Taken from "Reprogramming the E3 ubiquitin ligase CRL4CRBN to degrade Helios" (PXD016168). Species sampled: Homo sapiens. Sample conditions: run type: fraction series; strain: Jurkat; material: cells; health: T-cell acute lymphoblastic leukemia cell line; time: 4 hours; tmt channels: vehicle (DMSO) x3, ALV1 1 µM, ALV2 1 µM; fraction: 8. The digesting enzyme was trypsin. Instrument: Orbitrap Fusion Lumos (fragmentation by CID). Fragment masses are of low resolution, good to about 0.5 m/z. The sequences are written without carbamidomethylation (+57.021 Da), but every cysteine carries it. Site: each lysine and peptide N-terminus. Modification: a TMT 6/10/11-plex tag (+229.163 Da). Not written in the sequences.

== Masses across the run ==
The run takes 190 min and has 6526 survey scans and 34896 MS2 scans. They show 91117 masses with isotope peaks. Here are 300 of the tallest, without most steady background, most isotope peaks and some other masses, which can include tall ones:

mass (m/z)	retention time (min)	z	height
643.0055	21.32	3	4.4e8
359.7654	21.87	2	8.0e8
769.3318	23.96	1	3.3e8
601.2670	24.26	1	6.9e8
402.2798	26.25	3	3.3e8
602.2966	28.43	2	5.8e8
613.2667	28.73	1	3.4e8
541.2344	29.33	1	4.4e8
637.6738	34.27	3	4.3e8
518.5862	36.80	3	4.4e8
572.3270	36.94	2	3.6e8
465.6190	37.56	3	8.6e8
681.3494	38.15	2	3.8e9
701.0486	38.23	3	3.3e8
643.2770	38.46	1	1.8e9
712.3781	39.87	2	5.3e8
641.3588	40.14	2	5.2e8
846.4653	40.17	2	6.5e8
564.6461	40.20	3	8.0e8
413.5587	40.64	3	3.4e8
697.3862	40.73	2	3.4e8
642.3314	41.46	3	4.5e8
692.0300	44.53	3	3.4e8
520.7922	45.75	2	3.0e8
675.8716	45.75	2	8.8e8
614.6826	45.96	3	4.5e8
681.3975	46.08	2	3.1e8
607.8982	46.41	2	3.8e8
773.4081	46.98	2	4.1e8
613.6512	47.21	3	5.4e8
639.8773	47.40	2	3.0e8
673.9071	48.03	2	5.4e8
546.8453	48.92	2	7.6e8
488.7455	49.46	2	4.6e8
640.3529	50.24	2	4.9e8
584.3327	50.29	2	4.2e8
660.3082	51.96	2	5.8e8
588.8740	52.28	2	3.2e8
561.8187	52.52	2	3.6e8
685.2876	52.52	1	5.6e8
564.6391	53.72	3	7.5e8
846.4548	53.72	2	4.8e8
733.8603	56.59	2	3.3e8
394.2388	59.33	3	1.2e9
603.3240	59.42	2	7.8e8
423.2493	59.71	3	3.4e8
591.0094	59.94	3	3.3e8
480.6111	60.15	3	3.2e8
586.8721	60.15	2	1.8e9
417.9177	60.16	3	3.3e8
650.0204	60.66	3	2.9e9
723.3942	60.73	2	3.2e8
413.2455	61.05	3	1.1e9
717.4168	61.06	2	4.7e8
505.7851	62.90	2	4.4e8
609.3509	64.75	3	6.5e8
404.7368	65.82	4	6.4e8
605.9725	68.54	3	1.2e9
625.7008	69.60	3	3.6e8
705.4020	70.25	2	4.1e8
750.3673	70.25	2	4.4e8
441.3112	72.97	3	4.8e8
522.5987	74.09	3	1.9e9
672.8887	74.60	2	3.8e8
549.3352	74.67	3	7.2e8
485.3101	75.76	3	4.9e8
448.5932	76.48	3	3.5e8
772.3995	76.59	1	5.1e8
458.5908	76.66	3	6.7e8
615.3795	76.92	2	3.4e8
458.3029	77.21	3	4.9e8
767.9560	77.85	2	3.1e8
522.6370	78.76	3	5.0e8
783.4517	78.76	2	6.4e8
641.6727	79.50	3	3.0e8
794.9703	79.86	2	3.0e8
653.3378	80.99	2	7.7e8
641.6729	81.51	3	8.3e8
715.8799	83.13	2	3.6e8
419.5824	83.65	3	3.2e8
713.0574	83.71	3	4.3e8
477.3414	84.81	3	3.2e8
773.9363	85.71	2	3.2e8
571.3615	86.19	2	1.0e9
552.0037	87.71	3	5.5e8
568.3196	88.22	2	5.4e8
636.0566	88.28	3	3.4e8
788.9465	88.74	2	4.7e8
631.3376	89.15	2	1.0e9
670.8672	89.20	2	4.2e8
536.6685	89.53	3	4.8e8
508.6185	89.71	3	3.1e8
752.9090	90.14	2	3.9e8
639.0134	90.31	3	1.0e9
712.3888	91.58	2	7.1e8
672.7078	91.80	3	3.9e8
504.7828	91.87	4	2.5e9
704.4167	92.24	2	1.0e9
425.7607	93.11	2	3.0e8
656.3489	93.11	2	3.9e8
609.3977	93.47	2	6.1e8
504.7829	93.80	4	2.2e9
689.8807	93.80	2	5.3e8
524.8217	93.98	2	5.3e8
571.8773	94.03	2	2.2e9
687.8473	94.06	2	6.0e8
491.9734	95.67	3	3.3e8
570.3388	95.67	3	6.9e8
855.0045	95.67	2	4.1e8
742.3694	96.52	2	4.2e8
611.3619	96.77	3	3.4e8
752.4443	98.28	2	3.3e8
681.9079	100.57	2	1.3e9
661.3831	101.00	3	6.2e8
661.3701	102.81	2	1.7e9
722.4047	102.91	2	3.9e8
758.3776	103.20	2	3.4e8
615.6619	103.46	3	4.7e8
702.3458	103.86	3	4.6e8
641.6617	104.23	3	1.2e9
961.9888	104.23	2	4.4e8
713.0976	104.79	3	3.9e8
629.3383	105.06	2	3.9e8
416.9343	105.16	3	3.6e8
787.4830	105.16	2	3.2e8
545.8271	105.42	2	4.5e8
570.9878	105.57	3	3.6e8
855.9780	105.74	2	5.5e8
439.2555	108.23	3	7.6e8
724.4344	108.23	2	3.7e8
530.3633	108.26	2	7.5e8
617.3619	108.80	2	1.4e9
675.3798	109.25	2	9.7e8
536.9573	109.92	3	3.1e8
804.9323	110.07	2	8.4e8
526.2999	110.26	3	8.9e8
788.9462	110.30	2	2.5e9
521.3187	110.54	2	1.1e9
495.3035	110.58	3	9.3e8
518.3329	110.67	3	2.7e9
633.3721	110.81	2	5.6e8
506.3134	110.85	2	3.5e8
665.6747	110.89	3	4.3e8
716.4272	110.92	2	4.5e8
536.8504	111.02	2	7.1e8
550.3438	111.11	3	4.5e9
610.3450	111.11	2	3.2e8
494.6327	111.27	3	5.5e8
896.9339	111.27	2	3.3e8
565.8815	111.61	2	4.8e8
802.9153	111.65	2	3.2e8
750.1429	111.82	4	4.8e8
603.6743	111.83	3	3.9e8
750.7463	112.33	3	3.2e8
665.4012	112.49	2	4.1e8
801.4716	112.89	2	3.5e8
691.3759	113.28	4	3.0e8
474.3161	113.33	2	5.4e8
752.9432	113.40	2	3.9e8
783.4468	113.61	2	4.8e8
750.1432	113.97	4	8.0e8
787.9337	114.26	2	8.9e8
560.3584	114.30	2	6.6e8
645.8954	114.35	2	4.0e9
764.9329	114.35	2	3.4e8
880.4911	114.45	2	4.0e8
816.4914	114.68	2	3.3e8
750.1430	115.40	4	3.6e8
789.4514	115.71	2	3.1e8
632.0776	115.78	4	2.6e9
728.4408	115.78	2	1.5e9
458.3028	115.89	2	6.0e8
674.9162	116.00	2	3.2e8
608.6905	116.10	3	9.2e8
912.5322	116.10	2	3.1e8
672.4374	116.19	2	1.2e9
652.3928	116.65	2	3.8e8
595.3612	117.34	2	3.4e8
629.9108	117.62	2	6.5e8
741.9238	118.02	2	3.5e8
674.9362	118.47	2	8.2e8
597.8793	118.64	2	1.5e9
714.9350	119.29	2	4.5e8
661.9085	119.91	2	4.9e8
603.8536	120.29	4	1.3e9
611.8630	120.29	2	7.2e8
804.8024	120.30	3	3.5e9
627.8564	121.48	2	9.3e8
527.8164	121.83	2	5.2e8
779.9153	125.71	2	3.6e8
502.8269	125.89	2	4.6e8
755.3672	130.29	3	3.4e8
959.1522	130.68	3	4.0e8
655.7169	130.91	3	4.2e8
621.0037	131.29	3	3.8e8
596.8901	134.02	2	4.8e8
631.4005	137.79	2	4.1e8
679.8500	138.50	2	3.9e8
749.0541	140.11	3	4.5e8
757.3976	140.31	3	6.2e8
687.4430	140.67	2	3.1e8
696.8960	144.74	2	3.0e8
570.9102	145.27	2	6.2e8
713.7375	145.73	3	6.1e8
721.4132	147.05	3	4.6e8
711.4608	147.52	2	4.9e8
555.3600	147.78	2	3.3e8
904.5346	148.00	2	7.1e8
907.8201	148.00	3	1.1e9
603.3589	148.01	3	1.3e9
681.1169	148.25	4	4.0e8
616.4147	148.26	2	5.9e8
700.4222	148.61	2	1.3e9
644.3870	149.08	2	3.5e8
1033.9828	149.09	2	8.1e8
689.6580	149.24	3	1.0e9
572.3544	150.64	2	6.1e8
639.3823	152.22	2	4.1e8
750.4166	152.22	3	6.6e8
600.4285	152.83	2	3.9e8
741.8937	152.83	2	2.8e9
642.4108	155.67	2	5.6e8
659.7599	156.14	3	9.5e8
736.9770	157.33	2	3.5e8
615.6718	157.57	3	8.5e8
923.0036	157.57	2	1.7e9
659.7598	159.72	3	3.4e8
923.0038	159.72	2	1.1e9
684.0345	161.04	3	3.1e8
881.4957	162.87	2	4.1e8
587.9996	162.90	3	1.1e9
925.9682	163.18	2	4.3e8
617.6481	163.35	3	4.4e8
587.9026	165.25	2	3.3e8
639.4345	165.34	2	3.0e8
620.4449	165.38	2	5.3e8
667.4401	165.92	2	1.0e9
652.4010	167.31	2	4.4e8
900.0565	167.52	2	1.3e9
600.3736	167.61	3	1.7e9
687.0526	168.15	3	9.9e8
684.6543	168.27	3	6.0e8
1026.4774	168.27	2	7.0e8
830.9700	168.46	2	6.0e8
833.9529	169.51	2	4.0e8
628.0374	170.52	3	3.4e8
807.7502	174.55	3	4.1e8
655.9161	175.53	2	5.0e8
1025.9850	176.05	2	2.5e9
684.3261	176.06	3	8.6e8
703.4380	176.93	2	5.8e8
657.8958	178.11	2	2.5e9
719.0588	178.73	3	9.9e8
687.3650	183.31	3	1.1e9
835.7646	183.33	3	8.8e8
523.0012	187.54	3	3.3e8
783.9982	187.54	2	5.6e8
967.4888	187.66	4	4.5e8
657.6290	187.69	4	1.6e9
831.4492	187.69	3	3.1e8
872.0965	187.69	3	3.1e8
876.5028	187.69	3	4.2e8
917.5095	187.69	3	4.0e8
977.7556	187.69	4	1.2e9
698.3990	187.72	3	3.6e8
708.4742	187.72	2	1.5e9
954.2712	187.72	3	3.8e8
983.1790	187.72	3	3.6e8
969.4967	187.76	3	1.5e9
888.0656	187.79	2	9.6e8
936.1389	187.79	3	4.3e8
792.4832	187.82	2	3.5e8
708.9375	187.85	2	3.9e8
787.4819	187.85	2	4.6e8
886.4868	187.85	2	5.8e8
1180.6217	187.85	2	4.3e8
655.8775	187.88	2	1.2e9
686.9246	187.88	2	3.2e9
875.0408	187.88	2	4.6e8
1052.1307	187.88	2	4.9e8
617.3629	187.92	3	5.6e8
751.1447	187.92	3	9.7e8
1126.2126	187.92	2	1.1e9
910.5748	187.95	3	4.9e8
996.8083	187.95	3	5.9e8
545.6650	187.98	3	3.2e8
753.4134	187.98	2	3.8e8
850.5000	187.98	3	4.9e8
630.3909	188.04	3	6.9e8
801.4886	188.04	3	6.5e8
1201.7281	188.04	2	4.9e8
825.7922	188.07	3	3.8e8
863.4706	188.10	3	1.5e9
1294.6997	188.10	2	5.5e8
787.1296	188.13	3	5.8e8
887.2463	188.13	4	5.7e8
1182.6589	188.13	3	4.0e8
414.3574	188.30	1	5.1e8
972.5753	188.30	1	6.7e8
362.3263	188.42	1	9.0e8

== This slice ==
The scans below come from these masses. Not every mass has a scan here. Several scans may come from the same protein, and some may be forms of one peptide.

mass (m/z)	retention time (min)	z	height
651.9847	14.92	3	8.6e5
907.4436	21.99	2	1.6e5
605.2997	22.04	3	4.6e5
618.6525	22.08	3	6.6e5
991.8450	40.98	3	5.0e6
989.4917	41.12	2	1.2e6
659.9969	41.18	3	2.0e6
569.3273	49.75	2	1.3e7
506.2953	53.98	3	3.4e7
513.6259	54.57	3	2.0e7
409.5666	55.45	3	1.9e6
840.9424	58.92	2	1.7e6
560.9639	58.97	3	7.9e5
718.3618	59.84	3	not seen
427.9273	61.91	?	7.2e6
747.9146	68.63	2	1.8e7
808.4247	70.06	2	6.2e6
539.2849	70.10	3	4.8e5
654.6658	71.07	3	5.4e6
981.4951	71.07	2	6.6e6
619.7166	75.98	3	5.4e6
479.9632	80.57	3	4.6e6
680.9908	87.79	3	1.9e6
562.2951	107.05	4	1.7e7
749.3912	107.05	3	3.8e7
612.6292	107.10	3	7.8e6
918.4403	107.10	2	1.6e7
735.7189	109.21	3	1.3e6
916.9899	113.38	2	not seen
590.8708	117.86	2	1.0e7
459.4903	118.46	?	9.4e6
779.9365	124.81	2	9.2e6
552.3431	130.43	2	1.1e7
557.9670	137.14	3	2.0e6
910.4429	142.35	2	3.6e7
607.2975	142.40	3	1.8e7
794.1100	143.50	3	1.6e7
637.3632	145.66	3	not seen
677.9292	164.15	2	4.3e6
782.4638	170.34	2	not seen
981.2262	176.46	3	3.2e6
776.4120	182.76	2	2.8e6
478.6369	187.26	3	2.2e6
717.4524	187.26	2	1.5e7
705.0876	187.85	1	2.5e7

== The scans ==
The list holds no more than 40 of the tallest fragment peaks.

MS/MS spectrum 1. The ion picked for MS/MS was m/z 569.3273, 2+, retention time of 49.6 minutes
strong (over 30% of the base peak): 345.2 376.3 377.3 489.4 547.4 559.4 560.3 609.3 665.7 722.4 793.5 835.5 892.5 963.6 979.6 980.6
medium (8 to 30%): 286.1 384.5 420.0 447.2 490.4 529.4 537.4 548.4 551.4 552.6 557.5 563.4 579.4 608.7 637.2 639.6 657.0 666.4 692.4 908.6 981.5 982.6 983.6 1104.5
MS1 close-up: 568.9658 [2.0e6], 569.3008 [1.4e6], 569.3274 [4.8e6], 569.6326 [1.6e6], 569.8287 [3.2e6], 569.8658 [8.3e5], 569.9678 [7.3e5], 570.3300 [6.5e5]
What each peak is: y3-NH3 = 286.1, b1 = 345.2, b3 = 559.4, parent-H2O 2+ = 560.3, y5 = 579.4, y6 = 692.4, b4 = 722.4, y7 = 793.5, b5 = 835.5, b6 = 892.5, b7 = 963.6
Top candidate: DTLYIGAR (prob. 0.95); else DTLYIAGR (prob. 0.05)
The evidence is split between these peptides.
Source protein: Semaphorin-4D (SEMA4D, Q92854)

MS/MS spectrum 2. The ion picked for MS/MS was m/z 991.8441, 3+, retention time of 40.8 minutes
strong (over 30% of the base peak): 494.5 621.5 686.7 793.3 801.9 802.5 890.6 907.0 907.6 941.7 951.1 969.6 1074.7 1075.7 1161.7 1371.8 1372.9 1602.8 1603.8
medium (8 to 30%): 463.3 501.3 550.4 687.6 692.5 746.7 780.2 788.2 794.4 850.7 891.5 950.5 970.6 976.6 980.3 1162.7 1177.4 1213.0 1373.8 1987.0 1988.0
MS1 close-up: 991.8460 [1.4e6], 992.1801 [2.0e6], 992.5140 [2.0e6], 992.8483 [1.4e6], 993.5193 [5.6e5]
What each peak is: y2 = 463.3, y8 2+ = 494.5, b2 = 501.3, y3 = 550.4, y4 = 621.5, y12 2+ = 686.7, y5 = 692.5, b13 2+ = 801.9, b14 2+ = 850.7, y7 = 890.6, y7 isotope = 891.5, b15 2+ = 907.0, b16-H2O 2+ = 941.7, b16 2+ = 950.5, y8-H2O = 969.6, y18 2+ = 980.3, y9 = 1074.7, y9 isotope = 1075.7, y10 = 1161.7, y10 isotope = 1162.7, b21 2+ = 1177.4, b22 2+ = 1213.0, y12 = 1371.8, y12 isotope = 1372.9, b13 = 1602.8, b13 isotope = 1603.8, b17 = 1987.0
Top candidate: RDGEAQEAASETQPLSSPPTAASSK (prob. 0.99)
Source protein: Calcineurin-binding protein cabin-1 (CABIN1, Q9Y6J0)

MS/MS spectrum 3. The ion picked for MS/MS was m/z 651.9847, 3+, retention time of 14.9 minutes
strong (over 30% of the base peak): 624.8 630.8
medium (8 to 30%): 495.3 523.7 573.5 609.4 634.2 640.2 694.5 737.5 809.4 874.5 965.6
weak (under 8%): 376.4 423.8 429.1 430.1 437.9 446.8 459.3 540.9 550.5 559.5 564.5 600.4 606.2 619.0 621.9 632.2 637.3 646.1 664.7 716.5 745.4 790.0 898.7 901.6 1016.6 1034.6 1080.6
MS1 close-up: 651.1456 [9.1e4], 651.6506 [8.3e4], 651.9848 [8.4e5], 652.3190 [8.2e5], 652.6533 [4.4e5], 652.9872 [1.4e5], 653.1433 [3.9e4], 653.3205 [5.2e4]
What each peak is: y1 = 376.4, b5 2+ = 437.9, b6 2+ = 495.3, b7 2+ = 523.7, y8 2+ = 540.9, b8-H2O 2+ = 564.5, b8 2+ = 573.5, b3 or y9 2+ = 609.4, b9-H2O 2+ = 621.9, b9 2+ = 630.8, y3 = 637.3, parent-H2O 3+ = 646.1, y4 = 694.5, b11 2+ = 716.5, b4 = 737.5, b12 2+ = 790.0, y5 = 809.4, b5 = 874.5, y7 = 965.6, y8 = 1080.6
Top candidate: SYEQHN[+0.9840]GVDGNM[+15.9949]K (prob. 0.99)
Source protein: Metastasis-associated protein MTA1 (MTA1, Q13330)

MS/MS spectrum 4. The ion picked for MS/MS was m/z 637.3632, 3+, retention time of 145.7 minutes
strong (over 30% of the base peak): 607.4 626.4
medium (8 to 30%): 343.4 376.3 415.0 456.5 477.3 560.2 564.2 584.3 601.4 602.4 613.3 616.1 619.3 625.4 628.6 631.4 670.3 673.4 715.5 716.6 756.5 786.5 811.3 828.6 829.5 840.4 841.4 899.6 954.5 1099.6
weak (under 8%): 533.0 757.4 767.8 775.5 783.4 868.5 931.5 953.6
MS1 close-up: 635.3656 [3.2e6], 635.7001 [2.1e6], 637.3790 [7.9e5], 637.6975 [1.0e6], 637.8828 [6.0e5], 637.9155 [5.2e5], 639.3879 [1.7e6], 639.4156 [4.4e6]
What each peak is: y8 2+ = 477.3, b9 2+ = 564.2, parent-H2O 3+ = 631.4, y5 = 670.3, b5 = 715.5, y6 = 783.4, b13 2+ = 811.3, b6 = 828.6, y7 = 840.4, y8 = 953.6
Top candidate: ATLSLLQLGLDEHNR picked at isotope +1 (prob. 0.99)
Source protein: Centrosomal protein of 164 kDa (CEP164, Q9UPV0)

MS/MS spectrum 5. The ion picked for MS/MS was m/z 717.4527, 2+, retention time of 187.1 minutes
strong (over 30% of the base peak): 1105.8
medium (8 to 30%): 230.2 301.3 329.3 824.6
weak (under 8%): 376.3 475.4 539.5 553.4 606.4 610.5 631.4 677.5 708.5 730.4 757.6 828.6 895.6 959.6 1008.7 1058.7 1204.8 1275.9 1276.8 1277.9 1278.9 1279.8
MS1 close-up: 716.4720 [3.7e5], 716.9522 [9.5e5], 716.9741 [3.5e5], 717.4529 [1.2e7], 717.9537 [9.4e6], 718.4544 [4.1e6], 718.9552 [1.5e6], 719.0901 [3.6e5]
What each peak is: a1 = 301.3, b1 = 329.3, y1 = 376.3, y2 = 475.4, b3 = 539.5, y8 2+ = 553.4, y3 = 606.4, b4 = 610.5, y4 = 677.5, parent-H2O 2+ = 708.5, b5 = 757.6, y5 = 824.6, b6 = 828.6, y6 = 895.6, b7 = 959.6, y7 = 1008.7, b8 = 1058.7, y8 = 1105.8
Top candidate: VPLAFAMVK (prob. 0.99)
Source protein: Small subunit processome component 20 homolog (UTP20, O75691)

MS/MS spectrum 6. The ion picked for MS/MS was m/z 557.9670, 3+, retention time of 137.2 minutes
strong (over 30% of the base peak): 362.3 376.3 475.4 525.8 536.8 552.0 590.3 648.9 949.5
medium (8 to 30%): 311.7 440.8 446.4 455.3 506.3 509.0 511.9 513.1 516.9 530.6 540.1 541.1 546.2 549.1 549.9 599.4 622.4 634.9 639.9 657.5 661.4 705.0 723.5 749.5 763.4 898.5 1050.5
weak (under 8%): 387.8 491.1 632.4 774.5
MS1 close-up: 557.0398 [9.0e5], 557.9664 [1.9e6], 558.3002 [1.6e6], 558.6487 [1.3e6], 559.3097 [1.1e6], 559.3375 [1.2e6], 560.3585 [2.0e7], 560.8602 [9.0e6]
What each peak is: y3 2+ = 311.7, y4 2+ = 362.3, y1 = 376.3, y5-H2O 2+ = 446.4, y5 2+ = 455.3, y2 = 475.4, y6-H2O 2+ = 511.9, b7-H2O 2+ = 516.9, b7 2+ = 525.8, parent-H2O 3+ = 552.0, b8-H2O 2+ = 590.3, b8 2+ = 599.4, y3 = 622.4, b4 = 632.4, b9-H2O 2+ = 639.9, b9 2+ = 648.9, y4 = 723.5, b5 = 763.4, b6 = 949.5, b7 = 1050.5
Top candidate: SISDMWTM[+15.9949]VK (prob. 0.99)
Source protein: Nuclear pore complex protein Nup93 (NUP93, Q8N1F7)

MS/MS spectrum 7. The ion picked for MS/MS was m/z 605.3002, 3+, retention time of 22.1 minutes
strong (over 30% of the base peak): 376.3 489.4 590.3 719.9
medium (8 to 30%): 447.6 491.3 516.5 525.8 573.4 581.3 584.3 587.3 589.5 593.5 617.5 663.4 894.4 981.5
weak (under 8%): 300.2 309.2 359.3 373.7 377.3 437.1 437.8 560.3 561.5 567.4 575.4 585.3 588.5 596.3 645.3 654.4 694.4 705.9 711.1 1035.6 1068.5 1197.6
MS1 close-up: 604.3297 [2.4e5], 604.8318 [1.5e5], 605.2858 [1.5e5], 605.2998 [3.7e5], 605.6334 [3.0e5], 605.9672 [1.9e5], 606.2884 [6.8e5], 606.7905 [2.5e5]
What each peak is: y3 2+ = 309.2, y1-NH3 = 359.3, y1 = 376.3, y1 isotope = 377.3, b5 2+ = 447.6, y2 = 489.4, b6 2+ = 491.3, y7-H2O 2+ = 516.5, b3-H2O = 587.3, b8-H2O 2+ = 590.3, y3 = 617.5, b9-H2O 2+ = 654.4, b9 2+ = 663.4, b10-H2O 2+ = 711.1, b10 2+ = 719.9, b5 = 894.4, b6 = 981.5, b7 = 1068.5, b8 = 1197.6
Top candidate: TNCCESSEQIK (prob. 0.99)
Source protein: Small subunit processome component 20 homolog (UTP20, O75691)

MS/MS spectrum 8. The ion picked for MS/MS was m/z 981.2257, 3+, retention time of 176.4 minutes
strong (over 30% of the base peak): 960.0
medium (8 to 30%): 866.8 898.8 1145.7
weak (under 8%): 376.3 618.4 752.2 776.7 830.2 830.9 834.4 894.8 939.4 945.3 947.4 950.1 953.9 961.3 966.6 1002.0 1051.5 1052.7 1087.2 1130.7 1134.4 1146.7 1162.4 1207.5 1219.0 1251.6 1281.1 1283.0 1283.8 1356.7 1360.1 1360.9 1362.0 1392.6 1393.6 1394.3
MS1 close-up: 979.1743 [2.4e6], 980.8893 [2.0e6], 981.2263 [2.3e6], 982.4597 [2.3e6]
What each peak is: y9 2+ = 752.2, y11 2+ = 830.2, b13 2+ = 898.8, y13 2+ = 945.3, y15 2+ = 1051.5, y17 2+ = 1130.7, y8 = 1145.7, y8 isotope = 1146.7
Top candidate: SFAM[+15.9949]SAVITEGVKPTLSELEK picked at isotope +1 (prob. 0.99)
Source protein: Transcription elongation factor SPT5 (SUPT5H, O00267)

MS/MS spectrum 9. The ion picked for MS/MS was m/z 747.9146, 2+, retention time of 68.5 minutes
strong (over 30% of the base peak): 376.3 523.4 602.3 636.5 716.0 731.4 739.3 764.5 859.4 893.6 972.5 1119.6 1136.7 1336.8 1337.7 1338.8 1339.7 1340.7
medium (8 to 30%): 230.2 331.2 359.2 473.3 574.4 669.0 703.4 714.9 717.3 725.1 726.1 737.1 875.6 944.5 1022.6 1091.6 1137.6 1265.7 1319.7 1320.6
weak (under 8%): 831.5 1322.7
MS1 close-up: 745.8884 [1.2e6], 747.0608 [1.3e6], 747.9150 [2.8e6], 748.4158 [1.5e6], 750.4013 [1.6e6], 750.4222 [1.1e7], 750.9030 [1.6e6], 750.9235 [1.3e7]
What each peak is: a1 = 331.2, b1 = 359.2, y1 = 376.3, b2 = 473.3, y2 = 523.4, a3 = 574.4, b3 = 602.3, y3 = 636.5, a4 = 703.4, b4 = 731.4, parent-H2O 2+ = 739.3, y4 = 764.5, a5 = 831.5, b5 = 859.4, y5-H2O = 875.6, y5 = 893.6, a6 = 944.5, b6 = 972.5, y6 = 1022.6, a7 = 1091.6, b7 = 1119.6, y7 = 1136.7, y7 isotope = 1137.6
Top candidate: ENEEQLFK (prob. 0.99)
Source protein: Pleckstrin homology domain-containing family M member 2 (PLEKHM2, Q8IWE5)

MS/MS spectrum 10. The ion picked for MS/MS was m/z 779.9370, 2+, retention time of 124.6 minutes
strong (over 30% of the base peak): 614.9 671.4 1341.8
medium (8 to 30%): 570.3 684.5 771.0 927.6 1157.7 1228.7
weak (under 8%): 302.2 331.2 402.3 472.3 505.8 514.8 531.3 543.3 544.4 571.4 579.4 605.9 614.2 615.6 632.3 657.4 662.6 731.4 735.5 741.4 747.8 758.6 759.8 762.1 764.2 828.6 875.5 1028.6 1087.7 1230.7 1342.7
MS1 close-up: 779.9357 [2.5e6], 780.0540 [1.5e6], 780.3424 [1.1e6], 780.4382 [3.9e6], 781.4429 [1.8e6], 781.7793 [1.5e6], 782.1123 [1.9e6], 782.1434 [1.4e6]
What each peak is: y3 = 331.2, y4 = 402.3, y5 = 531.3, a3 = 543.3, b3 = 571.4, y6 = 632.3, b4 = 684.5, y7 = 731.4, b5 = 741.4, parent-H2O 2+ = 771.0, b6 = 828.6, y9 = 875.5, b7 = 927.6, b8 = 1028.6, b9 = 1157.7, b10 = 1228.7, y12 = 1230.7, b11 = 1341.8, b11 isotope = 1342.7
Top candidate: VNQIGSVTEAIQA (prob. 0.99)
Source protein: Gamma-enolase (ENO2, P09104)

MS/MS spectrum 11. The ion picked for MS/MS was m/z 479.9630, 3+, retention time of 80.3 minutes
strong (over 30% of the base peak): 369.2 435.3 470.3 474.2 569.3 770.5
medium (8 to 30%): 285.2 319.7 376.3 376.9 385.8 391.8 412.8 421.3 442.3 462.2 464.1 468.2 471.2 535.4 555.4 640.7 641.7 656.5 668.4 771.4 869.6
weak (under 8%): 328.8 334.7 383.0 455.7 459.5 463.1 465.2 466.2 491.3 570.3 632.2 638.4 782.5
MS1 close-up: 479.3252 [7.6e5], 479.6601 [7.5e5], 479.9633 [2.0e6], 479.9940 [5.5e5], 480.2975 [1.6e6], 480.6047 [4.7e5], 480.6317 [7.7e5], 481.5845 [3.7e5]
What each peak is: y5 2+ = 285.2, y6 2+ = 334.7, y3 = 369.2, b5-H2O 2+ = 376.9, b5 2+ = 385.8, y7 2+ = 391.8, b6 2+ = 435.3, b2 = 442.3, y4 = 470.3, y4 isotope = 471.2, parent-H2O 3+ = 474.2, b8 2+ = 535.4, b3 or y10 2+ = 555.4, y5 = 569.3, y5 isotope = 570.3, b4-H2O = 638.4, b4 = 656.5, y6 = 668.4, b5 = 770.5, b5 isotope = 771.4, y7 = 782.5, b6 = 869.6
Top candidate: VLLTNVVTGHR (prob. 0.99)
Source protein: DDB1- and CUL4-associated factor 4 (DCAF4, Q8WV16)

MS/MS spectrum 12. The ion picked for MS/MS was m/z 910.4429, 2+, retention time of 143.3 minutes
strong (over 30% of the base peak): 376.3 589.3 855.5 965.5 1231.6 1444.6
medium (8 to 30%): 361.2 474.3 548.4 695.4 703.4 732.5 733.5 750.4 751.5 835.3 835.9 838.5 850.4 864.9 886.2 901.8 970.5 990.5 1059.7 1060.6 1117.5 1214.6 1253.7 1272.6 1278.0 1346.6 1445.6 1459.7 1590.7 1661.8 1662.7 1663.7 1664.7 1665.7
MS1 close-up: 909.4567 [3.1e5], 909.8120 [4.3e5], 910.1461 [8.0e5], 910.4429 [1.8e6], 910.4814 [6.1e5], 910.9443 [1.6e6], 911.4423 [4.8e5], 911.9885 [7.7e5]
What each peak is: b1 = 361.2, y1 = 376.3, b2 = 474.3, y3 = 548.4, b3 = 589.3, y4 = 695.4, b4 = 703.4, y5-NH3 = 838.5, b5 = 850.4, y5 = 855.5, parent-H2O 2+ = 901.8, b6 = 965.5, y6 = 970.5, y7 = 1117.5, y8-NH3 = 1214.6, y8 = 1231.6, b8 = 1272.6, y9 = 1346.6, b10 = 1444.6, b10 isotope = 1445.6, y10 = 1459.7
Top candidate: MLDNFDCFGDK (prob. 0.99)
Source protein: Condensin complex subunit 1 (NCAPD2, Q15021)

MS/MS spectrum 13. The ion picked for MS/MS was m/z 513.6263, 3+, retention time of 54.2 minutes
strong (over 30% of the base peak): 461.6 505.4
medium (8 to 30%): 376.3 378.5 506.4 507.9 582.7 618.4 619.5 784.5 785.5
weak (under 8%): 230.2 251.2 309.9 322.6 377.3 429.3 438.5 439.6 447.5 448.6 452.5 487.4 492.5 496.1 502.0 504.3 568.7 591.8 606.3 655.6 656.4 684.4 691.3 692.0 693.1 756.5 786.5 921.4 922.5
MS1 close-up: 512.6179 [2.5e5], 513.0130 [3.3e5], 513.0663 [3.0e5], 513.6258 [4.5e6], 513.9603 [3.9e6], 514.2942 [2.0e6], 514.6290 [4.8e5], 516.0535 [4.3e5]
What each peak is: y1 = 376.3, y1 isotope = 377.3, y4 2+ = 378.5, b5 2+ = 461.6, y2-H2O = 487.4, b2 = 492.5, y2 = 505.4, y2 isotope = 506.4, parent-H2O 3+ = 507.9, b7 2+ = 582.7, y3 = 618.4, b3 = 655.6, b3 isotope = 656.4, b4 = 784.5
Top candidate: VYYEHLEK (prob. 0.99)
Source protein: Small subunit processome component 20 homolog (UTP20, O75691)

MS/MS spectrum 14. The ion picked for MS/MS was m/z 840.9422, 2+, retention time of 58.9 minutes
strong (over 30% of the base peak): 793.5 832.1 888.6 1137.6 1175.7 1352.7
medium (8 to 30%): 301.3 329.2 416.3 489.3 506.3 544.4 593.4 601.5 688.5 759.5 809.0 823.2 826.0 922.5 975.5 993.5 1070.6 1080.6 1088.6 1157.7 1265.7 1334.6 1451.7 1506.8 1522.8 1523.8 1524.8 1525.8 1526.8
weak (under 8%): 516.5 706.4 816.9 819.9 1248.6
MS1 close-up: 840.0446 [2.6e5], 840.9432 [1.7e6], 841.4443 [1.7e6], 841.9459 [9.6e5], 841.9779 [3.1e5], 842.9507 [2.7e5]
What each peak is: a1 = 301.3, b1 = 329.2, b2 = 416.3, y4-NH3 = 489.3, y4 = 506.3, a3 = 516.5, b3 = 544.4, y5 = 593.4, b4 = 601.5, b5 = 688.5, y6 = 706.4, b6 = 759.5, y7 = 793.5, parent-H2O 2+ = 832.1, b7 = 888.6, y8 = 922.5, b8 = 975.5, y9 = 993.5, b9-H2O = 1070.6, y10 = 1080.6, b9 = 1088.6, y11 = 1137.6, b10-H2O = 1157.7, b10 = 1175.7, y12-NH3 = 1248.6, y12 = 1265.7, y13-H2O = 1334.6, y13 = 1352.7, b13 = 1506.8
Top candidate: VSQGSAESLSPSFR (prob. 0.99)
Source protein: Inactive tyrosine-protein kinase PRAG1 (PRAG1, Q86YV5)

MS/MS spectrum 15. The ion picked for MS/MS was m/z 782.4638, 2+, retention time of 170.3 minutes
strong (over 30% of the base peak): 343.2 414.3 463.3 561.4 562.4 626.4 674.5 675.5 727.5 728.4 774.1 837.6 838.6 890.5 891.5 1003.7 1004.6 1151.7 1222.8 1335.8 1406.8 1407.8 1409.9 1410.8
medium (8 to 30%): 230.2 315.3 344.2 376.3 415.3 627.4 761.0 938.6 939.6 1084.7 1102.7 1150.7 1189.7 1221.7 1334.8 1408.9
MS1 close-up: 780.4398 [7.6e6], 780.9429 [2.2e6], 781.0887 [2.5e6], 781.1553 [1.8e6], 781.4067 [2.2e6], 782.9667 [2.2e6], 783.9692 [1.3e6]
What each peak is: a1 = 315.3, b1 = 343.2, y1 = 376.3, b2 = 414.3, b2 isotope = 415.3, y2 = 463.3, b3 = 561.4, y3 = 626.4, b4 = 674.5, y4 = 727.5, b5 = 837.6, y5 = 890.5, b6 = 938.6, y6 = 1003.7, y7 = 1150.7, y8 = 1221.7
Top candidate: LAFLYTYSK (prob. 0.99)
Source protein: Calcineurin-binding protein cabin-1 (CABIN1, Q9Y6J0)

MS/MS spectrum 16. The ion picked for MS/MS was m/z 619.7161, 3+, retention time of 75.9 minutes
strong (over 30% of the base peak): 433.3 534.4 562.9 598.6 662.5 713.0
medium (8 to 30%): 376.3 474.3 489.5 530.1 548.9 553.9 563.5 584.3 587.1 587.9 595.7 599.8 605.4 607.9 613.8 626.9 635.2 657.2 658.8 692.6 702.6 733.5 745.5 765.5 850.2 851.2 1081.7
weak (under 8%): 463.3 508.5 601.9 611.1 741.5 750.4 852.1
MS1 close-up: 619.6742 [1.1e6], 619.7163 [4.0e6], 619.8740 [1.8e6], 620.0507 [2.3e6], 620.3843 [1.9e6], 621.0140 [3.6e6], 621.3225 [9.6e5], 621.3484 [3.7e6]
What each peak is: y1 = 376.3, y2 = 433.3, y3 = 534.4, b8-H2O 2+ = 553.9, b8 2+ = 562.9, b9 2+ = 598.6, y4 = 605.4, parent-H2O 3+ = 613.8, b10 2+ = 626.9, b11 2+ or y5 = 662.5, b4-NH3 = 692.6, b12 2+ = 713.0, y6 = 733.5, b13 2+ = 741.5
Top candidate: RLPILSSQAGATGK (prob. 0.99)
Source protein: Calcineurin-binding protein cabin-1 (CABIN1, Q9Y6J0)

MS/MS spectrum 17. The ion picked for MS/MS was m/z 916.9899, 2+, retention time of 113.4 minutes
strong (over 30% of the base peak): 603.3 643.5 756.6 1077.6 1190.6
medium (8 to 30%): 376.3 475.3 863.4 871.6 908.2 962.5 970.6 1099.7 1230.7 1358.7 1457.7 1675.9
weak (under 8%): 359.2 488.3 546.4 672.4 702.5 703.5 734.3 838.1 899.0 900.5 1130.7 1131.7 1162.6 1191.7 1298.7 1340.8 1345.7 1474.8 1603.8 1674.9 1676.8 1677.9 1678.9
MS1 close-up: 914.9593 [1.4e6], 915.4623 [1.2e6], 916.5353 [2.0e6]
What each peak is: y1 = 376.3, y2 = 475.3, b2 = 488.3, y3 = 546.4, b3 = 603.3, y4 = 643.5, b4 = 734.3, y5 = 756.6, b5 = 863.4, y6 = 871.6, parent-H2O 2+ = 908.2, b6 = 962.5, y7 = 970.6, b7 = 1077.6, y8 = 1099.7, a8 = 1162.6, b8 = 1190.6, b8 isotope = 1191.7, y9 = 1230.7, b10-H2O = 1340.8, y10 = 1345.7, b10 = 1358.7, b11 = 1457.7, y11 = 1474.8
Top candidate: EEDMEVDIPAVK (prob. 0.99)
Source protein: DNA-directed RNA polymerase III subunit RPC4 (POLR3D, P05423)

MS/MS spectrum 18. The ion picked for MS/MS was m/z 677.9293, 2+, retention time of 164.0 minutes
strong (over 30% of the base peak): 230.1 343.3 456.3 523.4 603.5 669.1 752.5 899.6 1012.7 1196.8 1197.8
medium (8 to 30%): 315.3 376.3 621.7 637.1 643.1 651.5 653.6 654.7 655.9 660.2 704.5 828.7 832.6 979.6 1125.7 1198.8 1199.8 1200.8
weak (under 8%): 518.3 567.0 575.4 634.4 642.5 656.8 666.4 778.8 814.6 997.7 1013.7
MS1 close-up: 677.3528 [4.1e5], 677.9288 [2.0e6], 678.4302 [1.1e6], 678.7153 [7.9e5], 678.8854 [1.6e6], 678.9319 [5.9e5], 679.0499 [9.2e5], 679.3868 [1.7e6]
What each peak is: a1 = 315.3, b1 = 343.3, y1 = 376.3, b2 = 456.3, y2 = 523.4, a3 = 575.4, b3 = 603.5, y3-NH3 = 634.4, y3 = 651.5, parent-H2O 2+ = 669.1, b4 = 704.5, y4 = 752.5, b5-H2O = 814.6, b5 = 832.6, y5 = 899.6, b6 = 979.6, y6 = 1012.7, y6 isotope = 1013.7
Top candidate: ILFTQFK (prob. 0.99)
Source protein: Nuclear pore complex protein Nup93 (NUP93, Q8N1F7)

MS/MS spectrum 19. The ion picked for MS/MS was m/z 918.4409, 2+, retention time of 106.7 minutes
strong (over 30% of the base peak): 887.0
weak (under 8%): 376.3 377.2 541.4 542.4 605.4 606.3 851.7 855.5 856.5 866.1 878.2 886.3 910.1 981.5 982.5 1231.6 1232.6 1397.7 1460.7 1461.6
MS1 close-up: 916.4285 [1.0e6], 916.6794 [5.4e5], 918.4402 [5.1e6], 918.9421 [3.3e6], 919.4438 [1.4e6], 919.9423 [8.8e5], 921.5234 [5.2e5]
Compared with scan 12, this peptide measures about 16.00 Da heavier. Shared peaks include that scan's y1, y5 and y8. Shifted by that mass: scan 12's b3 to 605.4, b6 to 981.5, b10 to 1460.7.
What each peak is: y1 = 376.3, b3 = 605.4, b3 isotope = 606.3, y5 = 855.5, b6 = 981.5, y8 = 1231.6, b10 = 1460.7
Top candidate: M[+15.9949]LDNFDCFGDK (prob. 0.90)
Source protein: Condensin complex subunit 1 (NCAPD2, Q15021)

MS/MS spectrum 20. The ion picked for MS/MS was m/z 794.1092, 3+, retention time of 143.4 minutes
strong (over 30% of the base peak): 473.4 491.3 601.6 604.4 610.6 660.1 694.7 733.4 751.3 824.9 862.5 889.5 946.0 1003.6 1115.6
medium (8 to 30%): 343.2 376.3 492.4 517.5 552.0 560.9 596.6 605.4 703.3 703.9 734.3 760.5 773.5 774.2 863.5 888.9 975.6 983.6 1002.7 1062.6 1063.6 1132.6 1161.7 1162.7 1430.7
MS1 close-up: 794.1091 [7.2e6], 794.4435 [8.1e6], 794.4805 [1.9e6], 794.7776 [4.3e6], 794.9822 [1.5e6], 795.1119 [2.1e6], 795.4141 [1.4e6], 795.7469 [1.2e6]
What each peak is: b1 = 343.2, y1 = 376.3, y2 = 491.3, y2 isotope = 492.4, b7 2+ = 517.5, b8-H2O 2+ = 552.0, b8 2+ = 560.9, b9-H2O 2+ = 601.6, y3 = 604.4, y3 isotope = 605.4, b9 2+ = 610.6, b10 2+ = 660.1, b11 2+ = 703.3, y4 = 733.4, y4 isotope = 734.3, b13 2+ = 824.9, y5 = 862.5, y5 isotope = 863.5, b14 2+ = 889.5, b15 2+ = 946.0, y6 = 975.6, y7 = 1062.6, y8 = 1161.7
Top candidate: LPNLHNDSVVSLEEIDK (prob. 0.99)
Source protein: Calcineurin-binding protein cabin-1 (CABIN1, Q9Y6J0)

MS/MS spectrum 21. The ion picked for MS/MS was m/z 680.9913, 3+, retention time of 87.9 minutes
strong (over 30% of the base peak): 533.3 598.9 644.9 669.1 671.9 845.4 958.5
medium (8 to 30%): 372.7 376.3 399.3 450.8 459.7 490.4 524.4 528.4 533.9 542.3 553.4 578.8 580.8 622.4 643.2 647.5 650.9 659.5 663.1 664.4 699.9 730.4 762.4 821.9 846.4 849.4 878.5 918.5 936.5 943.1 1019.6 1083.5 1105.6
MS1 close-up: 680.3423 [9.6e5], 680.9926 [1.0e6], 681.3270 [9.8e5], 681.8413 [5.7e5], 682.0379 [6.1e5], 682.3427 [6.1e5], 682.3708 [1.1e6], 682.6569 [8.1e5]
What each peak is: y3 = 399.3, b8-H2O 2+ = 459.7, y4 = 528.4, b9-H2O 2+ = 533.3, b9 2+ = 542.3, y9 2+ = 553.4, b10 2+ = 598.9, y5 = 643.2, b11-H2O 2+ = 647.5, b12 2+ = 699.9, y6 = 730.4, b6 = 762.4, b14 2+ = 821.9, y7 = 845.4, y7 isotope = 846.4, b7 = 849.4, b15 2+ = 878.5, b8-H2O = 918.5, b8 = 936.5, y8 = 958.5, b9 = 1083.5, y9 = 1105.6
Top candidate: TDASSASSFLDSDELE[-18.0106]R (prob. 0.80)
Source protein: RNA-binding protein 39 (RBM39, Q14498), if the peptide is right

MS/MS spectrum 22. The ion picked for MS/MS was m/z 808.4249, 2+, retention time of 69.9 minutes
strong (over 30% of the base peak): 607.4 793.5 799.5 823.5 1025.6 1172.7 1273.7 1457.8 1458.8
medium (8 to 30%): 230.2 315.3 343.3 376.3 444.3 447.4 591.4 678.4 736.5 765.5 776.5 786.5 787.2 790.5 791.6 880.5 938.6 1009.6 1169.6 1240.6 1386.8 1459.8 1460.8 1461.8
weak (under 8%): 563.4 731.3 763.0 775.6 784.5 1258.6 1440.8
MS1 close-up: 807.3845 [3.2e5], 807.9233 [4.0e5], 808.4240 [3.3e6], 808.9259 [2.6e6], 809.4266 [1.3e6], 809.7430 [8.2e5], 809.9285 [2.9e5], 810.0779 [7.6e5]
What each peak is: a1 = 315.3, b1 = 343.3, y1 = 376.3, b2 = 444.3, y2 = 447.4, a3 = 563.4, b3 = 591.4, y3 = 607.4, b4 = 678.4, y4 = 736.5, a5 = 765.5, b5-H2O = 775.6, b5-NH3 = 776.5, b5 = 793.5, parent-H2O 2+ = 799.5, y5 = 823.5, b6 = 880.5, y6 = 938.6, b7 = 1009.6, y7 = 1025.6, b8 = 1169.6, y8 = 1172.7, b9 = 1240.6, y9 = 1273.7
Top candidate: ITFSDSECAK (prob. 0.99)
Source protein: RNA-binding protein 39 (RBM39, Q14498)

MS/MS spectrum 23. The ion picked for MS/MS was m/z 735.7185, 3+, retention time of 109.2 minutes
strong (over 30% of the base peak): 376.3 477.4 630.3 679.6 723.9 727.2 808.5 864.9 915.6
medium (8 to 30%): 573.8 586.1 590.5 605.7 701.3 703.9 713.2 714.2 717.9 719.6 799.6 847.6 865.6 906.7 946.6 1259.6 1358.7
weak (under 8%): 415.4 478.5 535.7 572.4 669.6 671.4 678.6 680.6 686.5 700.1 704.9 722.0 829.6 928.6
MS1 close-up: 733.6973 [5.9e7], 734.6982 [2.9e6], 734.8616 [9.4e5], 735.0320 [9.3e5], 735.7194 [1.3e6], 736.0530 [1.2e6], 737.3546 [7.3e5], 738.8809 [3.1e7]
What each peak is: y1 = 376.3, y2 = 477.4, y2 isotope = 478.5, y3-H2O = 572.4, b9 2+ = 573.8, y3 = 590.5, b10 2+ = 630.3, b11 2+ = 679.6, y10-H2O 2+ = 700.1, y4 = 719.6, b13-H2O 2+ = 799.6, b13 2+ = 808.5, y5-H2O = 829.6, y5 = 847.6, b14 2+ = 864.9, b15-H2O 2+ = 906.7, b15 2+ = 915.6, y6-H2O = 928.6, y6 = 946.6, b10 = 1259.6, b11 = 1358.7
Top candidate: GDDNTGENNIVQELTK (prob. 0.90)
Source protein: Arf-GAP with SH3 domain, ANK repeat and PH domain-containing protein 2 (ASAP2, O43150)

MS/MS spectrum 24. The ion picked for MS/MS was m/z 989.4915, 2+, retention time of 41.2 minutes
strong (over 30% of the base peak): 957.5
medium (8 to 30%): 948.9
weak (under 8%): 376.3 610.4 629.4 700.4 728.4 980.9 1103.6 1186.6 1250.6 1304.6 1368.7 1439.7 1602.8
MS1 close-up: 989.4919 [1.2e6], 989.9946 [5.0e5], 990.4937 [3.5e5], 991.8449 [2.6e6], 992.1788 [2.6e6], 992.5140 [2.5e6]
What each peak is: y1 = 376.3, y3 = 610.4, b4 = 629.4, a5 = 700.4, b5 = 728.4, y7 = 1103.6, y8 = 1250.6, b10 = 1368.7, b11 = 1439.7, b12 = 1602.8
Top candidate: GNNNVM[+15.9949]SNYEAYK (prob. 0.90)
Source protein: ATP-dependent RNA helicase DDX42 (DDX42, Q86XP3)

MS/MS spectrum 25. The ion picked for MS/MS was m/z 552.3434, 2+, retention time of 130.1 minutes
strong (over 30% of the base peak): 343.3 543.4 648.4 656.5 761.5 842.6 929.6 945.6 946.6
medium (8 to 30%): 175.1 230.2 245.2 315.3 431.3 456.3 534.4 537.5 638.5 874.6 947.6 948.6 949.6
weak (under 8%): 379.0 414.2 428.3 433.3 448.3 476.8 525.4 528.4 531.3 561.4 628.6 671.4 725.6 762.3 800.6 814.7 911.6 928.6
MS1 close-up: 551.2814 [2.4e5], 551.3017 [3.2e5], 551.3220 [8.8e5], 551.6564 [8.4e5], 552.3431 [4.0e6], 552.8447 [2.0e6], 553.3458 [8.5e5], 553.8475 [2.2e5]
What each peak is: y1 = 175.1, y2-NH3 = 245.2, a1 = 315.3, b1 = 343.3, a2 = 428.3, y3-NH3 = 431.3, y3 = 448.3, b2 = 456.3, b3-H2O = 525.4, y4 = 561.4, a4 = 628.6, b4-H2O = 638.5, y5 = 648.4, b4 = 656.5, y6 = 761.5, y6 isotope = 762.3, a5 = 814.7, b5 = 842.6, b6-H2O = 911.6, b6 = 929.6
Top candidate: LISIWSR (prob. 0.99)
Source protein: Small subunit processome component 20 homolog (UTP20, O75691)

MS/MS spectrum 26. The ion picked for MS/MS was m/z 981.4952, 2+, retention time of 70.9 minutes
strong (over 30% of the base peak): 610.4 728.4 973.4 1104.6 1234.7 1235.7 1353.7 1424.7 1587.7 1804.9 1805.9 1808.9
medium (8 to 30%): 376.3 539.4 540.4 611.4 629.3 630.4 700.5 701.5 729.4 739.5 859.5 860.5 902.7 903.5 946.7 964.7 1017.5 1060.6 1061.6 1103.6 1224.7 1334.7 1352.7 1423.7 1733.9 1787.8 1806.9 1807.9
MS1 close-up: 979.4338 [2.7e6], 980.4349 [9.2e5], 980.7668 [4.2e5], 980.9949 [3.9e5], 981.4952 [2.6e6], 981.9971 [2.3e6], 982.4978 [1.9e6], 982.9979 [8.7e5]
Against scan 24, this peptide measures about 15.99 Da lighter. The peaks in common include scan 24's b4, b5, y1, y3 and y7. Shifted by that mass: scan 24's b10 to 1352.7, b11 to 1423.7, y8 to 1234.7.
What each peak is: y1 = 376.3, y2 = 539.4, y2 isotope = 540.4, y3 = 610.4, b4 = 629.3, b4 isotope = 630.4, a5 = 700.5, b5 = 728.4, b5 isotope = 729.4, y4 = 739.5, b6 = 859.5, y5 = 902.7, b7 = 946.7, parent-NH3 2+ = 973.4, b8 = 1060.6, y7 = 1103.6, y8 = 1234.7, b10-H2O = 1334.7, b10 = 1352.7, b11 = 1423.7
Top candidate: GNNNVMSNYEAYK (prob. 0.99)
Source protein: ATP-dependent RNA helicase DDX42 (DDX42, Q86XP3)

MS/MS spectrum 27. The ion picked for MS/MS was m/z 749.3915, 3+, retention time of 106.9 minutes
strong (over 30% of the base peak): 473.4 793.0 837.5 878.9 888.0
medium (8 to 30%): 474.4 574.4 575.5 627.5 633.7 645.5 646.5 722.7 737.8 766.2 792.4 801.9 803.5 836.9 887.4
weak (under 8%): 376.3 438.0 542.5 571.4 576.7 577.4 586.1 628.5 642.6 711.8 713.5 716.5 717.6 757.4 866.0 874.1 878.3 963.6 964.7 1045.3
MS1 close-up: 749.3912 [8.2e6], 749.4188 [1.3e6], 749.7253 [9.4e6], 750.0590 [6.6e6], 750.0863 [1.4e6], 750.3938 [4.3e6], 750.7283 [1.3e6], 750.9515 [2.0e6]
What each peak is: y1 = 376.3, y2 = 473.4, b7 2+ = 542.5, b3-H2O = 571.4, y3 = 574.4, y3 isotope = 575.5, y4-H2O = 627.5, b9 2+ = 642.6, y4 = 645.5, y4 isotope = 646.5, b10-H2O 2+ = 713.5, y5 = 716.5, b10 2+ = 722.7, b11 2+ = 766.2, b12-H2O 2+ = 792.4, b12 2+ = 801.9, y6 = 803.5, b13 2+ = 836.9, b14 2+ or y14 2+ = 887.4, y7 = 963.6
Top candidate: IMDHVEESLCSAATPK (prob. 0.99)
Source protein: Integrator complex assembly factor BRAT1 (BRAT1, Q6PJG6)

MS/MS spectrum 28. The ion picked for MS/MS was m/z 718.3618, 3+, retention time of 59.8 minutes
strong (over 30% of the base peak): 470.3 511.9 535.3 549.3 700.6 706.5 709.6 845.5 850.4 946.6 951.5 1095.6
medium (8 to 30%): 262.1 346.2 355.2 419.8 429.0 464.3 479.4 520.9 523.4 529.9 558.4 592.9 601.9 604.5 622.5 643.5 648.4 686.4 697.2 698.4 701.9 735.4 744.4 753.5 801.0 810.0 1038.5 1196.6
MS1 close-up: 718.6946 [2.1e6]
What each peak is: y2 = 262.1, b5 2+ = 355.2, b6 2+ = 429.0, y4 = 464.3, b7 2+ = 479.4, b3 = 523.4, b8 2+ = 529.9, y5 = 535.3, b9-H2O 2+ = 549.3, b9 2+ = 558.4, b10-H2O 2+ = 592.9, b10 2+ = 601.9, b4-H2O = 604.5, b4 = 622.5, b11-H2O 2+ = 643.5, y6 = 648.4, b12 2+ or b5 = 709.6, y7 = 735.4, b13-H2O 2+ = 744.4, b13 2+ = 753.5, b14-H2O 2+ = 801.0, b14 2+ = 810.0, b15 2+ = 845.5, y8 = 850.4, b17 2+ = 946.6, y9 = 951.5, y10 = 1038.5, y11 = 1095.6, y12 = 1196.6
Top candidate: GVHVSFTTGSTDSLASDSR (prob. 0.99)
Source protein: Inactive tyrosine-protein kinase PRAG1 (PRAG1, Q86YV5)

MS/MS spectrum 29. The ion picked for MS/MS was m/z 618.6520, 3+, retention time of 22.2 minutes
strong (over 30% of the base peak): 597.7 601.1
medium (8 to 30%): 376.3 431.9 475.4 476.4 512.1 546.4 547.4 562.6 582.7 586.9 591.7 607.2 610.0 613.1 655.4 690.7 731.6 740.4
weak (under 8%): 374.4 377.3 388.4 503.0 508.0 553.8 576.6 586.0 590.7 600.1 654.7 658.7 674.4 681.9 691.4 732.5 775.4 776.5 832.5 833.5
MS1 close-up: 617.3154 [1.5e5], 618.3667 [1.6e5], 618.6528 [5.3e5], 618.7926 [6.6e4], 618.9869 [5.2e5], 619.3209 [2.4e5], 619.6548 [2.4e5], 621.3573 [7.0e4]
What each peak is: y1 = 376.3, y1 isotope = 377.3, b5 2+ = 431.9, y2 = 475.4, y2 isotope = 476.4, b6 2+ = 512.1, y3 = 546.4, b7 2+ = 562.6, b9 2+ = 654.7, y4 = 674.4, b10 2+ = 690.7, y5 = 731.6, y5 isotope = 732.5, b4 = 775.4, y6 = 832.5, y6 isotope = 833.5
Top candidate: NM[+15.9949]FHSCTGQAVK (prob. 0.99)
Source protein: Small subunit processome component 20 homolog (UTP20, O75691)

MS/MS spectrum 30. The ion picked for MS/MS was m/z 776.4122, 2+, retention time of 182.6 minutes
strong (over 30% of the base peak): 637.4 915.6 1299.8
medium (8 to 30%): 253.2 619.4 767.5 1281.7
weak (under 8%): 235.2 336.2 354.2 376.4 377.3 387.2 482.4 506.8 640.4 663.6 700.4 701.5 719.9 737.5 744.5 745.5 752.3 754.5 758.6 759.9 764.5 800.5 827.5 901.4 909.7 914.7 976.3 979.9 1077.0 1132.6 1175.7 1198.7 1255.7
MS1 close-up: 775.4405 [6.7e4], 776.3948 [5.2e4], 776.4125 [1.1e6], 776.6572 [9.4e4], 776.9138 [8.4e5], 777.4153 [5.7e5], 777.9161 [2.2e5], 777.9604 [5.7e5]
What each peak is: y2-H2O = 235.2, y2 = 253.2, y3-H2O = 336.2, y3 = 354.2, b1 = 377.3, y5-H2O = 619.4, y5 = 637.4, y6 = 752.3, parent-H2O 2+ = 767.5, b5 = 800.5, b6 = 915.6, y10 = 1175.7, b8 = 1198.7, b9-H2O = 1281.7, b9 = 1299.8
Top candidate: FPNLVDPWTPH (prob. 0.99)
Source protein: Condensin complex subunit 1 (NCAPD2, Q15021)

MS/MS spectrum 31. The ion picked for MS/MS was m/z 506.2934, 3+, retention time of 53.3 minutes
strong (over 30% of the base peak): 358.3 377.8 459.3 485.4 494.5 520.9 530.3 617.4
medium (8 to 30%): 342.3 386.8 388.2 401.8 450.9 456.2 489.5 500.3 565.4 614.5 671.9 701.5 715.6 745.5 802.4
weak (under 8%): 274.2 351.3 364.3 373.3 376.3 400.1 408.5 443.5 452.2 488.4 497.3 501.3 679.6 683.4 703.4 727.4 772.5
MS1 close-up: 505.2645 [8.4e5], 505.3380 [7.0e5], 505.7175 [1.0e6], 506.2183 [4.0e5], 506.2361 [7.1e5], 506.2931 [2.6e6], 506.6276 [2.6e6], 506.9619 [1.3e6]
What each peak is: y2 = 274.2, y7-H2O 2+ = 364.3, y7 2+ = 373.3, b6-H2O 2+ = 377.8, b6 2+ = 386.8, y3 or b2 = 388.2, b7 2+ = 450.9, y9 2+ = 452.2, y4 = 459.3, b8-H2O 2+ = 485.4, b8 2+ = 494.5, b9-H2O 2+ = 520.9, y5 = 530.3, y11 2+ or b10 2+ = 565.4, b4 = 614.5, y6 = 617.4, b12 2+ = 671.9, b5-H2O = 683.4, b5 = 701.5, y7-H2O = 727.4, y7 = 745.5, b6 = 772.5
Top candidate: SAILSAQSAANVR (prob. 0.99)
Source protein: Calcineurin-binding protein cabin-1 (CABIN1, Q9Y6J0)

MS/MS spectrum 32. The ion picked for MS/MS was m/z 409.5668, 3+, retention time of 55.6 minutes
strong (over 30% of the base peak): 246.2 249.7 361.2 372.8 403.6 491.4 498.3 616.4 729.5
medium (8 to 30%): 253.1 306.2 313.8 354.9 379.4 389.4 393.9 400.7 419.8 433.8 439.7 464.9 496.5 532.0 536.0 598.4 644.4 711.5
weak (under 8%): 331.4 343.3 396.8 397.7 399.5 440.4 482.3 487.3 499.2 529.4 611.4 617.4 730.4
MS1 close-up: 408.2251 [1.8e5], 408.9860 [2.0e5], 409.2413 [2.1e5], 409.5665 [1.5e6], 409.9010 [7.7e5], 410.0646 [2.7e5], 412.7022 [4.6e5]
What each peak is: y2 = 246.2, y4 2+ = 249.7, y5 2+ = 306.2, b1 = 343.3, y3 = 361.2, parent-H2O 3+ = 403.6, b5 2+ or y7-H2O 2+ = 433.8, b6-H2O 2+ = 482.3, b6 2+ = 491.4, y4 = 498.3, y4 isotope = 499.2, b2 = 529.4, b3-H2O = 598.4, y5 = 611.4, b3 = 616.4, b3 isotope = 617.4, b4-H2O = 711.5, b4 = 729.5, b4 isotope = 730.4
Top candidate: IWSLHDAR (prob. 0.99)
Source protein: DDB1- and CUL4-associated factor 4 (DCAF4, Q8WV16)

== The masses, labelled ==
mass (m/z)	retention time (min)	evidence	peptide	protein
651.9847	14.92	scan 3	SYEQHN[+0.9840]GVDGNM[+15.9949]K	MTA1
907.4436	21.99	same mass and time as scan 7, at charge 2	TNCCESSEQIK	UTP20
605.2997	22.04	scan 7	TNCCESSEQIK	UTP20
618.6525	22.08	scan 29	NM[+15.9949]FHSCTGQAVK	UTP20
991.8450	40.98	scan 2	RDGEAQEAASETQPLSSPPTAASSK	CABIN1
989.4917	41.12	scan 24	GNNNVM[+15.9949]SNYEAYK	DDX42
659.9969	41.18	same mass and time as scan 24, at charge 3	GNNNVM[+15.9949]SNYEAYK	DDX42
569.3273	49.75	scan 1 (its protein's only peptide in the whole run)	DTLYIGAR	SEMA4D (rests on one peptide)
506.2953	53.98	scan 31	SAILSAQSAANVR	CABIN1
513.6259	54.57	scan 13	VYYEHLEK	UTP20
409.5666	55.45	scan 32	IWSLHDAR	DCAF4
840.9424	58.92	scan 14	VSQGSAESLSPSFR	PRAG1
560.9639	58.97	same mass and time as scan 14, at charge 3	VSQGSAESLSPSFR	PRAG1
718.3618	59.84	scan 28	GVHVSFTTGSTDSLASDSR	PRAG1
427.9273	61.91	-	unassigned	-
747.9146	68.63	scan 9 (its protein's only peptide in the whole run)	ENEEQLFK	PLEKHM2 (rests on one peptide)
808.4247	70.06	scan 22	ITFSDSECAK	RBM39
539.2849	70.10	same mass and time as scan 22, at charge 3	ITFSDSECAK	RBM39
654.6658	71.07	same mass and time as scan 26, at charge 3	GNNNVMSNYEAYK	DDX42
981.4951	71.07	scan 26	GNNNVMSNYEAYK	DDX42
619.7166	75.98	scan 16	RLPILSSQAGATGK	CABIN1
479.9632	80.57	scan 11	VLLTNVVTGHR	DCAF4
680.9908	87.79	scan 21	TDASSASSFLDSDELE[-18.0106]R (uncertain)	RBM39, if the peptide is right
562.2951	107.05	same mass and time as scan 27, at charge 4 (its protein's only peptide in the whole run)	IMDHVEESLCSAATPK	BRAT1 (rests on one peptide)
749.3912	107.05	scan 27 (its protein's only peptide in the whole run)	IMDHVEESLCSAATPK	BRAT1 (rests on one peptide)
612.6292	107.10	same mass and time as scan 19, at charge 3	M[+15.9949]LDNFDCFGDK	NCAPD2
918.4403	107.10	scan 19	M[+15.9949]LDNFDCFGDK	NCAPD2
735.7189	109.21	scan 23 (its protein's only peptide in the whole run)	GDDNTGENNIVQELTK	ASAP2 (rests on one peptide)
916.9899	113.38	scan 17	EEDMEVDIPAVK	POLR3D
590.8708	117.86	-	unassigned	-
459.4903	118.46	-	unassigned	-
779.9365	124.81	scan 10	VNQIGSVTEAIQA	ENO2
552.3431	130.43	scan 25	LISIWSR	UTP20
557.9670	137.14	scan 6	SISDMWTM[+15.9949]VK	NUP93
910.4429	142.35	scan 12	MLDNFDCFGDK	NCAPD2
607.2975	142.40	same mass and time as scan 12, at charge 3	MLDNFDCFGDK	NCAPD2
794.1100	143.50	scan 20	LPNLHNDSVVSLEEIDK	CABIN1
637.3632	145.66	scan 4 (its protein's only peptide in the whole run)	ATLSLLQLGLDEHNR picked at isotope +1	CEP164 (rests on one peptide)
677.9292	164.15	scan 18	ILFTQFK	NUP93
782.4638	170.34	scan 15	LAFLYTYSK	CABIN1
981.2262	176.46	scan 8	SFAM[+15.9949]SAVITEGVKPTLSELEK picked at isotope +1	SUPT5H
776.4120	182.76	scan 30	FPNLVDPWTPH	NCAPD2
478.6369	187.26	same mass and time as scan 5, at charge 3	VPLAFAMVK	UTP20
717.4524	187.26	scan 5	VPLAFAMVK	UTP20
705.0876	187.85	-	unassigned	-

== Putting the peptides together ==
- Scans 2, 15, 16, 20 and 31: 5 peptides of Calcineurin-binding protein cabin-1 (CABIN1, Q9Y6J0). These scans cover residues 666-682, 1411-1424, 1533-1541, 2078-2102 and 2174-2186 of its 2220 residues.
- Scans 5, 7, 13, 25 and 29: 5 peptides of Small subunit processome component 20 homolog (UTP20, O75691). These scans cover residues 237-248, 310-320, 758-765, 1205-1211 and 1821-1829 of its 2785 residues.
- Scans 6 and 18: 2 peptides of Nuclear pore complex protein Nup93 (NUP93, Q8N1F7). These scans cover residues 219-228 and 755-761 of its 819 residues.
- Scans 11 and 32: 2 peptides of DDB1- and CUL4-associated factor 4 (DCAF4, Q8WV16). These scans cover residues 308-318 and 440-447 of its 495 residues.
- Scans 12, 19 and 30: 2 peptides of Condensin complex subunit 1 (NCAPD2, Q15021). These scans cover residues 1086-1096 and 1243-1253 of its 1401 residues.
- Scans 14 and 28: 2 peptides of Inactive tyrosine-protein kinase PRAG1 (PRAG1, Q86YV5). These scans cover residues 736-768 of its 1406 residues.